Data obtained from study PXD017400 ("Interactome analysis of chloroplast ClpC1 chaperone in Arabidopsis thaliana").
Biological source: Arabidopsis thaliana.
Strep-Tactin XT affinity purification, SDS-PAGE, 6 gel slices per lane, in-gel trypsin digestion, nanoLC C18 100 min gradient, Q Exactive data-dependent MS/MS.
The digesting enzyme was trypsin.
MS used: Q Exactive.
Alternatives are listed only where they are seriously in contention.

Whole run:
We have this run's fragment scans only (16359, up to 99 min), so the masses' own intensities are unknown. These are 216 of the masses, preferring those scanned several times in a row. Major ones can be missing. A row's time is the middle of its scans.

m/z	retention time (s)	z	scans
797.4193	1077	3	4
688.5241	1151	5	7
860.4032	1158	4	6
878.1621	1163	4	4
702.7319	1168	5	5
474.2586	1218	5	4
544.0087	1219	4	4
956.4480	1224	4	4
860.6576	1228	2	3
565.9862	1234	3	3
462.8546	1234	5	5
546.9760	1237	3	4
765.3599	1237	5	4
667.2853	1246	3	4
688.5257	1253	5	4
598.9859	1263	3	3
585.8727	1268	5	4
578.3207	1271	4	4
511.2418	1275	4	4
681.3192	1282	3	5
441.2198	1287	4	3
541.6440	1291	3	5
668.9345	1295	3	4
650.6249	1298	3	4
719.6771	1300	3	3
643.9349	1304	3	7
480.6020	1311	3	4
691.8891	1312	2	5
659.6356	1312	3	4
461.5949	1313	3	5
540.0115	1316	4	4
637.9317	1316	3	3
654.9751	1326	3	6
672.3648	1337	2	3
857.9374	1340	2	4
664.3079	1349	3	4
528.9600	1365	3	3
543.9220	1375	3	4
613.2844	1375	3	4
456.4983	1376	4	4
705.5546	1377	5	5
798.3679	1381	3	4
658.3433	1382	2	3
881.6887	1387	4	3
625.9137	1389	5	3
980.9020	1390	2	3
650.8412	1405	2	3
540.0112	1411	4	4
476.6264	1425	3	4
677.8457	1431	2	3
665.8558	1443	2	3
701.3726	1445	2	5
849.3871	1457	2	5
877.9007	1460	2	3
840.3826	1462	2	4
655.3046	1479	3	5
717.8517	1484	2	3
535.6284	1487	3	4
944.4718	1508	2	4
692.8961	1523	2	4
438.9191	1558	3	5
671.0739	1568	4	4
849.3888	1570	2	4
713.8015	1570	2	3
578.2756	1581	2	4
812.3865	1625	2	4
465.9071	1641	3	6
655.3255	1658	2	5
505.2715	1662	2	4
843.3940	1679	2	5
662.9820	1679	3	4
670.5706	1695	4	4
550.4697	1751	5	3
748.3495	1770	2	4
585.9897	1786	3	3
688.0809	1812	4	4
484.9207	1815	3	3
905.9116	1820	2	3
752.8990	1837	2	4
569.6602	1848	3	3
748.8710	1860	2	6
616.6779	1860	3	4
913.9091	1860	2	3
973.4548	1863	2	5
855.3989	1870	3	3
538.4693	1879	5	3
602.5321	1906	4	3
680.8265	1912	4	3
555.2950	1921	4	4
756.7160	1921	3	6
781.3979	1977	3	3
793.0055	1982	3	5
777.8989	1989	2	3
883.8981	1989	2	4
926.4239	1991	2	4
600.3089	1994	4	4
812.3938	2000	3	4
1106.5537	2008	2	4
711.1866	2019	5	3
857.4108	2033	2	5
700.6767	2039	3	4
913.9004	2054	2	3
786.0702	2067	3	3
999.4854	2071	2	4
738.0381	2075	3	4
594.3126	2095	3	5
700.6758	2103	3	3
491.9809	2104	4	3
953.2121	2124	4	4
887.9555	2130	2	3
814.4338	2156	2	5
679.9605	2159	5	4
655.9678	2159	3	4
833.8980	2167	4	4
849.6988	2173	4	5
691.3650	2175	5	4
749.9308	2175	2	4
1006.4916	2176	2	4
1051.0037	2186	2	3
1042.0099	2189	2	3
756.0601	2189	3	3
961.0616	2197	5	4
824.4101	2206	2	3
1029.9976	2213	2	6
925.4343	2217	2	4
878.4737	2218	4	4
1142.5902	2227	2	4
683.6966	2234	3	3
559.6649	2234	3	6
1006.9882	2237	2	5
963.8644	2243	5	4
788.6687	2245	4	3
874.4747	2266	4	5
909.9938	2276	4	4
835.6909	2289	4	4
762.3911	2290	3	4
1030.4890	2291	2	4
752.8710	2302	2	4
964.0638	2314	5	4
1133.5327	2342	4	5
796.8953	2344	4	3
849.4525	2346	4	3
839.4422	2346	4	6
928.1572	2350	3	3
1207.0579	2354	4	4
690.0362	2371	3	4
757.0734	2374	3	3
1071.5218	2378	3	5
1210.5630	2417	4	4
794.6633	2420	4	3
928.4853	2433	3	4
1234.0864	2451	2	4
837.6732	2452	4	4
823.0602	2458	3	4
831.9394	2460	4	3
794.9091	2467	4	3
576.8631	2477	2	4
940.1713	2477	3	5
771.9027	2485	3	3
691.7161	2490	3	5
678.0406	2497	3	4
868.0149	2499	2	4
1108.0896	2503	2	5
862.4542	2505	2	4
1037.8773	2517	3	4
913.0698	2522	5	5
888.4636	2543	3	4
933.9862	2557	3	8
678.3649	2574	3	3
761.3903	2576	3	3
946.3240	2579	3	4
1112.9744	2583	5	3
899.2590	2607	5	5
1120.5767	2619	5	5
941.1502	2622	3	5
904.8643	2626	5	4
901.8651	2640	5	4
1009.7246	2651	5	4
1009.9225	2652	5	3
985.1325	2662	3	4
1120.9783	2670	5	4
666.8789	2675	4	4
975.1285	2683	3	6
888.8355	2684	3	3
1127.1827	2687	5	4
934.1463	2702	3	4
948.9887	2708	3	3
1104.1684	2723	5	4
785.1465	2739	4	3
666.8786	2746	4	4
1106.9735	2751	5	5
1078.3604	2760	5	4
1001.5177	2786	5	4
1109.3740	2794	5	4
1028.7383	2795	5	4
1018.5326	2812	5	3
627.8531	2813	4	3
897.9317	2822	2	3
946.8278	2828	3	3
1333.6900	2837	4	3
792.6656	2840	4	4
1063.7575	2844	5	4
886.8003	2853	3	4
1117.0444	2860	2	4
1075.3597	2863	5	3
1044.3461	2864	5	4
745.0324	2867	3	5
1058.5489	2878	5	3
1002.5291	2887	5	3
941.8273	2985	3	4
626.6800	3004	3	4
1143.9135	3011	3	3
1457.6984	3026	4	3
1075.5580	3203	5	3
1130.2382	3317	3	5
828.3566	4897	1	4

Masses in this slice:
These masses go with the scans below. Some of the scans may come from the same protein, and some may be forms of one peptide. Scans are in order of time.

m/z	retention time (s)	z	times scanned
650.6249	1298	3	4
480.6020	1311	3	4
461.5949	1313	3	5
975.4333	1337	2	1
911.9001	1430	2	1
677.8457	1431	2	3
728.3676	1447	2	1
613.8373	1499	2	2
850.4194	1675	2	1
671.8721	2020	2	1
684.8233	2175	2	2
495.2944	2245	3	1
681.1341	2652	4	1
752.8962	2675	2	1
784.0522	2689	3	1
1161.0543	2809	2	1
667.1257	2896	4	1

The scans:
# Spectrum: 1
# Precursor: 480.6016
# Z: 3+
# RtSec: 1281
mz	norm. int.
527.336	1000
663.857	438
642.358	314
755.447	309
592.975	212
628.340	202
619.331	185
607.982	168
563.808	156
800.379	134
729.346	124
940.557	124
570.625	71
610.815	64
Ion assignments:
y5+ 527.336
y10++ 563.808
y11-H2O++ 619.331
y11++ 628.340
y6+ 642.358
y12++ 663.857
y7+ 755.447
y8+ 940.557
Sequence: LAEEGK[+57.0215]LDPVVGR (outside chance, 35%); alternatively LAEE[+57.0215]GKLDPVVGR (outside chance, 30%); alternatively LAE[+57.0215]EGKLDPVVGR (outside chance, 10%)
The doubt is over which residue is modified.
Protein: Chaperone protein ClpC1, chloroplastic (CLPC1, Q9FI56) (or a close relative), if the peptide is right

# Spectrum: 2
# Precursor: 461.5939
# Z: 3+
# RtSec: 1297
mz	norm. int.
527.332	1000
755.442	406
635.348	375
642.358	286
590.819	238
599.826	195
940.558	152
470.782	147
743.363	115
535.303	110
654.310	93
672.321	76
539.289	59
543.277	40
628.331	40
Ion assignments:
y9++ 470.782
y5+ 527.332
y10++ 535.303
y11-H2O++ 590.819
y11++ 599.826
b6+ 628.331
y12++ 635.348
y6+ 642.358
y7+ 755.442
y9+ 940.558
Sequence: LAEEGKLDPVVGR (secure, 99%)
Protein: Chaperone protein ClpC1, chloroplastic (CLPC1, Q9FI56) (or a close relative)

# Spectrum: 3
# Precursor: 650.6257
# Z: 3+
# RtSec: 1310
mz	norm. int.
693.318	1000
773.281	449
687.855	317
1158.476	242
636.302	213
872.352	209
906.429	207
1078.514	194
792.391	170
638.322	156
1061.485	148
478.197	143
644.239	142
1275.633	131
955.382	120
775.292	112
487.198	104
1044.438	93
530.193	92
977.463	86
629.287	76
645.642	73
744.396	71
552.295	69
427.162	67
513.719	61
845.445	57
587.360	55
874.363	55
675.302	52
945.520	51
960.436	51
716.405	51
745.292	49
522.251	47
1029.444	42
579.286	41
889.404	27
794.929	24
Ion assignments:
y5+ 522.251
b5+ 530.193
precursor-CH4SO+++ 629.287
y7+ 636.302
b6+ 644.239
y8-H2O+ 675.302
y8+ 693.318
b7+ 773.281
y9+ 792.391
b8+ 872.352
y10-NH3+ 889.404
y10+ 906.429
b9-H2O+ 955.382
y11-NH3+ 960.436
y11+ 977.463
b10+ 1044.438
y12-NH3+ 1061.485
y12+ 1078.514
b11+ 1158.476
Sequence: M[+15.9949]VGEN[-17.0265]NEVTANVGGGSSSNK (uncertain, 55%); alternatively M[+15.9949]VGENN[-17.0265]EVTANVGGGSSSNK (outside chance, 20%)
The doubt is over which residue is modified.
Protein: Chaperone protein ClpC1, chloroplastic (CLPC1, Q9FI56), if the peptide is right

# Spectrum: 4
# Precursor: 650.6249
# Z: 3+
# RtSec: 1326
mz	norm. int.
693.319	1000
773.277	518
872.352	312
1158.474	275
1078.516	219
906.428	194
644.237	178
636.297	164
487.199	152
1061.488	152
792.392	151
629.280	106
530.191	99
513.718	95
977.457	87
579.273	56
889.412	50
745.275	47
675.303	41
Ion assignments:
b5+ 530.191
y6+ 579.273
y7+ 636.297
b6+ 644.237
y8-H2O+ 675.303
y8+ 693.319
b7+ 773.277
y9+ 792.392
b8+ 872.352
y10-NH3+ 889.412
y10+ 906.428
y11+ 977.457
y12-NH3+ 1061.488
y12+ 1078.516
b11+ 1158.474
Sequence: M[+15.9949]VGEN[-17.0265]NEVTANVGGGSSSNK (uncertain, 50%); alternatively M[+15.9949]VGENN[-17.0265]EVTANVGGGSSSNK (outside chance, 20%)
The doubt is over which residue is modified.
Protein: Chaperone protein ClpC1, chloroplastic (CLPC1, Q9FI56), if the peptide is right

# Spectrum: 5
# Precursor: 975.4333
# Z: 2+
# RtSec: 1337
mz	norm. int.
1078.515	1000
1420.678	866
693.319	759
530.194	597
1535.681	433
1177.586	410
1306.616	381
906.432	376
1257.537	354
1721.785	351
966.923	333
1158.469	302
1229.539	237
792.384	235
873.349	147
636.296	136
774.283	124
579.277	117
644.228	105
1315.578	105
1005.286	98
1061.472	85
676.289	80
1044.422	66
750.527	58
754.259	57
Ion assignments:
b5+ 530.194
y6+ 579.277
y7+ 636.296
b6+ 644.228
y8-NH3+ 676.289
y8+ 693.319
y9+ 792.384
y10+ 906.432
precursor-NH3++ 966.923
b10+ 1044.422
y12-NH3+ 1061.472
y12+ 1078.515
b11+ 1158.469
y13+ 1177.586
b12+ 1257.537
y14+ 1306.616
y15+ 1420.678
Sequence: M[+15.9949]VGEN[-17.0265]NEVTANVGGGSSSNK (outside chance, 30%); alternatively M[+15.9949]VGENN[-17.0265]EVTANVGGGSSSNK (outside chance, 5%)
The doubt is over which residue is modified.
Protein: Chaperone protein ClpC1, chloroplastic (CLPC1, Q9FI56), if the peptide is right

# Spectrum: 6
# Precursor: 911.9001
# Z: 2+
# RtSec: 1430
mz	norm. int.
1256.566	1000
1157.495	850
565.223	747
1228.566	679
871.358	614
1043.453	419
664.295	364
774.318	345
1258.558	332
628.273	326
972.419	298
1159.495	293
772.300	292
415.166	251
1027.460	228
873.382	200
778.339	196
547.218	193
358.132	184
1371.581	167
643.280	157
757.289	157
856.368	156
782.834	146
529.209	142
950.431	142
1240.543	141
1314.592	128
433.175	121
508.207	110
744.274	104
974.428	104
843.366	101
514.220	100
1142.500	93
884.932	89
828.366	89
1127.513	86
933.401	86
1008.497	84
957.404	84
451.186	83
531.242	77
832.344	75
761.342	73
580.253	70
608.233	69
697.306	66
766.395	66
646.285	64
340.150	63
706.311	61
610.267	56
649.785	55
Ion assignments:
y5-H2O+ 433.175
y5+ 451.186
y6+ 508.207
y7-H2O+ 547.218
y7+ 565.223
y8-H2O+ 646.285
y8+ 664.295
b7-NH3+ 757.289
b7+ 774.318
y9+ 778.339
y10-NH3+ 832.344
b8-NH3+ 856.368
b8+ 873.382
y11-NH3+ 933.401
y11+ 950.431
b9-NH3+ 957.404
b9+ 974.428
b10-H2O+ 1027.460
b11-NH3+ 1142.500
b11+ 1159.495
b12-H2O+ 1240.543
b12+ 1258.558
Sequence: MVGENNEVTANVGGGSSSN (probable, 90%)
Protein: Chaperone protein ClpC1, chloroplastic (CLPC1, Q9FI56)

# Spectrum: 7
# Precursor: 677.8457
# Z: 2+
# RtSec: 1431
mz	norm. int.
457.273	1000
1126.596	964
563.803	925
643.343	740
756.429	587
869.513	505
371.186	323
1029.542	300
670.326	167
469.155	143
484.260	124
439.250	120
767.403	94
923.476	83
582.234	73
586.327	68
Ion assignments:
b4-NH3+ 469.155
int(PC[+57.0215]LI) 484.260
y11++ 563.803
b5-NH3+ 582.234
y6+ 586.327
y7+ 643.343
int(PC[+57.0215]LIGE) 670.326
y8+ 756.429
y9+ 869.513
y10+ 1029.542
y11+ 1126.596
Sequence: NNPC[+57.0215]LIGEPGVGK (secure, 99%)
Protein: Chaperone protein ClpC1, chloroplastic (CLPC1, Q9FI56) (or a close relative)

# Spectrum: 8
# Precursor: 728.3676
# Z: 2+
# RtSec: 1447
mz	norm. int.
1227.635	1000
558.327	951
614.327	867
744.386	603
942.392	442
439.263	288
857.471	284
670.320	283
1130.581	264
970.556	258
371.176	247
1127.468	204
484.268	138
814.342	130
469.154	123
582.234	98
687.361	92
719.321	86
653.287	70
Compared with scan 7, the neutral mass is about 101.04 Da heavier. Shifted by that mass: that scan's y6+ to 687.361 (y7+ here), y7+ to 744.386 (y8+ here), y8+ to 857.471 (y9+ here), y9+ to 970.556 (y10+ here), y10+ to 1130.581 (y11+ here).
Ion assignments:
int(PC[+57.0215]L) 371.176
int(PGVGK) 439.263
b4-NH3+ 469.154
y6+ 558.327
b5-NH3+ 582.234
y12++ 614.327
int(PC[+57.0215]LIGE) 670.320
y7+ 687.361
y8+ 744.386
y9+ 857.471
y10+ 970.556
y11+ 1130.581
y12+ 1227.635
Sequence: NNPC[+57.0215]LIGEPGVGKT (secure, 99%)
Protein: Chaperone protein ClpC1, chloroplastic (CLPC1, Q9FI56) (or a close relative)

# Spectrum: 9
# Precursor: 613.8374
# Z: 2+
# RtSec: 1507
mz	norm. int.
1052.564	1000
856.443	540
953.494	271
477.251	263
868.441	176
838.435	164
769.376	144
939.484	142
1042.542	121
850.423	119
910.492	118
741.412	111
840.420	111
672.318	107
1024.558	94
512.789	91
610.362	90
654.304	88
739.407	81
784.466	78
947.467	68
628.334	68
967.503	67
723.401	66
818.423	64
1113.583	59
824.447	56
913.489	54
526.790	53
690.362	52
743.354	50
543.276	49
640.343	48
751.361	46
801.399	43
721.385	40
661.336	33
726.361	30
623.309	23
Ion assignments:
b9++ 477.251
b10++ 526.790
b6+ 628.334
b7-H2O+ 723.401
b7+ 741.412
y8+ 784.466
b8-H2O+ 838.435
b8+ 856.443
y9+ 913.489
b9+ 953.494
y10+ 1042.542
b10+ 1052.564
y11+ 1113.583
Sequence: LAEEGKLDPVVG (secure, 99%)
Protein: Chaperone protein ClpC1, chloroplastic (CLPC1, Q9FI56) (or a close relative)

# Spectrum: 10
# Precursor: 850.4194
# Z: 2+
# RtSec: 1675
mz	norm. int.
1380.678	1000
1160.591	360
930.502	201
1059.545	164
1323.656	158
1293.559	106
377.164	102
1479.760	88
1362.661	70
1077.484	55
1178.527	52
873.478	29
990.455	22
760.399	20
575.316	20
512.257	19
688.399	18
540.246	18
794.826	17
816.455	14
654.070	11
Ion assignments:
b5+ 540.246
y5+ 575.316
y6+ 688.399
y7+ 816.455
y8+ 873.478
y9+ 930.502
y10+ 1059.545
y11+ 1160.591
y12+ 1323.656
y13-H2O+ 1362.661
y13+ 1380.678
Sequence: GYVGYTEGGQLTEAVR (secure, 99%)
Protein: Chaperone protein ClpC1, chloroplastic (CLPC1, Q9FI56) (or a close relative)

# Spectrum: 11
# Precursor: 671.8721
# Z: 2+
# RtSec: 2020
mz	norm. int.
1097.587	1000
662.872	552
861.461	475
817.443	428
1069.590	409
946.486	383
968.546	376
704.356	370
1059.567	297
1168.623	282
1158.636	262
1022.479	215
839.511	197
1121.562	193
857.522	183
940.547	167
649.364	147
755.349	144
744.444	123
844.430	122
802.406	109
Ion assignments:
precursor-H2O++ 662.872
y6+ 704.356
y7+ 817.443
b7+ 839.511
a8+ 940.547
y8+ 946.486
b8+ 968.546
y9+ 1059.567
a9+ 1069.590
b9+ 1097.587
y10+ 1158.636
b10+ 1168.623
Sequence: [+27.9949]-RVLELSLEEAR (probable, 90%)
Protein: Chaperone protein ClpC1, chloroplastic (CLPC1, Q9FI56) (or a close relative)

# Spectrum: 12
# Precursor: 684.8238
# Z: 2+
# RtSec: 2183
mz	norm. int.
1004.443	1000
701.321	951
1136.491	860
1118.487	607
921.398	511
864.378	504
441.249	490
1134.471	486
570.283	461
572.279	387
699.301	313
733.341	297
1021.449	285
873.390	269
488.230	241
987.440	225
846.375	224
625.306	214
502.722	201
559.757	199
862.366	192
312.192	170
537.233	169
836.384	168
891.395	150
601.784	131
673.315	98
Ion assignments:
int(PTL) 312.192
y5-NH3+ 488.230
b5+ 572.279
b6+ 701.321
int(PTLEEY) 733.341
a7+ 836.384
b7-H2O+ 846.375
b7+ 864.378
b8+ 921.398
b9-H2O+ 1004.443
b10-H2O+ 1118.487
b10+ 1136.491
Sequence: MPTLEEYGTNLT (favoured, 80%)
Protein: Chaperone protein ClpC1, chloroplastic (CLPC1, Q9FI56) (or a close relative), if the peptide is right

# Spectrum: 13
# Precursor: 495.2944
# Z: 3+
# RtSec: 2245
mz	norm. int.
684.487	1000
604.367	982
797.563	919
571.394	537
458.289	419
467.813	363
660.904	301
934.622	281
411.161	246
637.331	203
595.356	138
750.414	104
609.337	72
Ion assignments:
int(GSEH) 411.161
y8++ 467.813
y5+ 571.394
y11-H2O++ 595.356
y11++ 604.367
y12++ 660.904
y6+ 684.487
y7+ 797.563
y8+ 934.622
Sequence: YIGSEHLLLGLLR (secure, 99%)
Protein: Chaperone protein ClpC1, chloroplastic (CLPC1, Q9FI56) (or a close relative)

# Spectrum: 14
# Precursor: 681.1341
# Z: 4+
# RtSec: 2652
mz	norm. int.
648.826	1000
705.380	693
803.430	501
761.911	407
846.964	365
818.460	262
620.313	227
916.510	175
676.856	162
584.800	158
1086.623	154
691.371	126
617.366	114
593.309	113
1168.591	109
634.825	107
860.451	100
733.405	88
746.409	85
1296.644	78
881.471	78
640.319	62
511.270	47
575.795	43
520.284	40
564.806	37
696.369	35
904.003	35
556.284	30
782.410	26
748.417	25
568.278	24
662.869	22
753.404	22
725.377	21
Ion assignments:
b9-H2O++ 511.270
b9++ 520.284
b10-H2O++ 575.795
b10++ 584.800
y7+ 617.366
b11-NH3++ 640.319
b11++ 648.826
b12-H2O++ 696.369
b12++ 705.380
y8+ 746.409
b13-NH3++ 753.404
b13++ 761.911
b6+ 782.410
y9+ 803.430
b14++ 818.460
b15++ 846.964
b7+ 881.471
y10+ 916.510
y12+ 1086.623
b10+ 1168.591
b11+ 1296.644
Sequence: RLGH[+57.0215]NFVGTEQILLGLIGEGTGIAAK (uncertain, 50%); alternatively [+57.0215]-RLGHNFVGTEQILLGLIGEGTGIAAK (outside chance, 10%)
The doubt is over which residue is modified.
Protein: Chaperone protein ClpC1, chloroplastic (CLPC1, Q9FI56) (or a close relative), if the peptide is right

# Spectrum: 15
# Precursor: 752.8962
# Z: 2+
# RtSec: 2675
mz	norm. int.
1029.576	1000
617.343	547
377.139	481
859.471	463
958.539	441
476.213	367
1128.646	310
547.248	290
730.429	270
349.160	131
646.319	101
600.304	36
Ion assignments:
b5+ 476.213
b6+ 547.248
y5+ 617.343
b7+ 646.319
y6+ 730.429
y7+ 859.471
y8+ 958.539
y9+ 1029.576
y10+ 1128.646
Sequence: [+27.9949]-GSGFVAVEIPFTPR (outside chance, 35%)
Protein: Chaperone protein ClpC1, chloroplastic (CLPC1, Q9FI56) (or a close relative), if the peptide is right

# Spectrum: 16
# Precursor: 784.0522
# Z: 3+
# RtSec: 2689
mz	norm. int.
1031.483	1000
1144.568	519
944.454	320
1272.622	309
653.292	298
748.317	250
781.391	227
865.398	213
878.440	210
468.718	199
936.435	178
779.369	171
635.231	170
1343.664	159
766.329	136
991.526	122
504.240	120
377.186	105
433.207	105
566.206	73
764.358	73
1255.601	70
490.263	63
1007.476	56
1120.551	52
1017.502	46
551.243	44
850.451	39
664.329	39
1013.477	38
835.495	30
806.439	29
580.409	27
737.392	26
Ion assignments:
y4+ 490.263
b4+ 566.206
b5-H2O+ 635.231
b6-H2O+ 748.317
y6-NH3+ 764.358
b6+ 766.329
y6+ 781.391
b7+ 865.398
b8+ 936.435
y7+ 944.454
b9+ 1007.476
y8-H2O+ 1013.477
y8+ 1031.483
y9+ 1144.568
y10-NH3+ 1255.601
y10+ 1272.622
y11+ 1343.664
Sequence: YTDE[+57.0215]SLVAAAQLSYQYISDR (outside chance, 15%); alternatively [+57.0215]-YTDESLVAAAQLSYQYISDR (outside chance, 10%); alternatively YTD[+57.0215]ESLVAAAQLSYQYISDR (outside chance, 10%)
The doubt is over which residue is modified.
Protein: Chaperone protein ClpC1, chloroplastic (CLPC1, Q9FI56), if the peptide is right

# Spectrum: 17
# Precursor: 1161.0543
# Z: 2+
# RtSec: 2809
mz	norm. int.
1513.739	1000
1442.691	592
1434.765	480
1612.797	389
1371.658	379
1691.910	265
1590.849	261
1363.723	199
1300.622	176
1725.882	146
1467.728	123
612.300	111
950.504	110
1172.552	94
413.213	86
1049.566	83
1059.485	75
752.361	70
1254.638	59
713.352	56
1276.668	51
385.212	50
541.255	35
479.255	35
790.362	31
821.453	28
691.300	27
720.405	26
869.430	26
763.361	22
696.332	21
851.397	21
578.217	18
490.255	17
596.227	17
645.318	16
Ion assignments:
y4+ 490.255
b5-H2O+ 578.217
b5+ 596.227
b6-H2O+ 691.300
y6-H2O+ 763.361
b7-H2O+ 790.362
y8+ 1059.485
y9+ 1172.552
y10+ 1300.622
y11+ 1371.658
y12+ 1442.691
y13+ 1513.739
y14+ 1612.797
y15+ 1725.882
Sequence: YTDESLVAAAQLS[+27.9949]YQYISDR (outside chance, 30%); alternatively YTDESLVAAAQLSYQYIS[+27.9949]DR (outside chance, 5%)
The doubt is over which residue is modified.
Protein: Chaperone protein ClpC1, chloroplastic (CLPC1, Q9FI56), if the peptide is right

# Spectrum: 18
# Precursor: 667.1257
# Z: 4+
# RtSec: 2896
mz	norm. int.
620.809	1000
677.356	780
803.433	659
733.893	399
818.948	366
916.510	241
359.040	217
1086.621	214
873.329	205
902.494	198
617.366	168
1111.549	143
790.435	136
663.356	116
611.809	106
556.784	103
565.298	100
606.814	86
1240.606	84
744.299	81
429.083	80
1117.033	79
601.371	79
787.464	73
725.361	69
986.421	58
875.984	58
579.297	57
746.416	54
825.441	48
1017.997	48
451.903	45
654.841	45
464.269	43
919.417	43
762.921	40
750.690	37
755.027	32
Ion assignments:
b12+++ 451.903
b4+ 464.269
b10++ 556.784
b5+ 579.297
b11-H2O++ 611.809
y7+ 617.366
b11++ 620.809
b12++ 677.356
b13++ 733.893
y8+ 746.416
b14++ 790.435
y9+ 803.433
b15++ 818.948
b7+ 825.441
y10+ 916.510
y12+ 1086.621
b11+ 1240.606
Sequence: RLGHN[+0.9840]FVGTEQILLGLIGEGTGIAAK (probable, 95%)
Protein: Chaperone protein ClpC1, chloroplastic (CLPC1, Q9FI56) (or a close relative)

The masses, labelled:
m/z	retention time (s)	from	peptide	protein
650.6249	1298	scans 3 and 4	M[+15.9949]VGEN[-17.0265]NEVTANVGGGSSSNK (uncertain)	CLPC1, if the peptide is right
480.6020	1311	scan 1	LAEEGK[+57.0215]LDPVVGR (only a guess)	CLPC1 (or a close relative), if the peptide is right
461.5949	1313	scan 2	LAEEGKLDPVVGR	CLPC1 (or a close relative)
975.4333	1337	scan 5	M[+15.9949]VGEN[-17.0265]NEVTANVGGGSSSNK (only a guess)	CLPC1, if the peptide is right
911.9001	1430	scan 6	MVGENNEVTANVGGGSSSN	CLPC1
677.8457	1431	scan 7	NNPC[+57.0215]LIGEPGVGK	CLPC1 (or a close relative)
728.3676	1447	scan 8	NNPC[+57.0215]LIGEPGVGKT	CLPC1 (or a close relative)
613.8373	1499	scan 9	LAEEGKLDPVVG	CLPC1 (or a close relative)
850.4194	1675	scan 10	GYVGYTEGGQLTEAVR	CLPC1 (or a close relative)
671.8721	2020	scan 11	[+27.9949]-RVLELSLEEAR	CLPC1 (or a close relative)
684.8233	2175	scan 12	MPTLEEYGTNLT (uncertain)	CLPC1 (or a close relative), if the peptide is right
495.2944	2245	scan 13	YIGSEHLLLGLLR	CLPC1 (or a close relative)
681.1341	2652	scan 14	RLGH[+57.0215]NFVGTEQILLGLIGEGTGIAAK (uncertain)	CLPC1 (or a close relative), if the peptide is right
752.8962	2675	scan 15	[+27.9949]-GSGFVAVEIPFTPR (only a guess)	CLPC1 (or a close relative), if the peptide is right
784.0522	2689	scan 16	YTDE[+57.0215]SLVAAAQLSYQYISDR (only a guess)	CLPC1, if the peptide is right
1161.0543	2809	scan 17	YTDESLVAAAQLS[+27.9949]YQYISDR (only a guess)	CLPC1, if the peptide is right
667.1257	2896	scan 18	RLGHN[+0.9840]FVGTEQILLGLIGEGTGIAAK	CLPC1 (or a close relative)

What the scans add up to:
- Scans 2, 6, 7, 8, 9, 10, 11, 13 and 18: 9 peptides of Chaperone protein ClpC1, chloroplastic (CLPC1, Q9FI56). These scans cover residues 115-140, 179-189, 195-207, 234-252, 267-279, 296-309 and 692-707 of its 929 residues. 8 of the peptides could also come from a close relative. Scans 1, 3, 4, 5, 12, 14, 15, 16 and 17 may belong here too.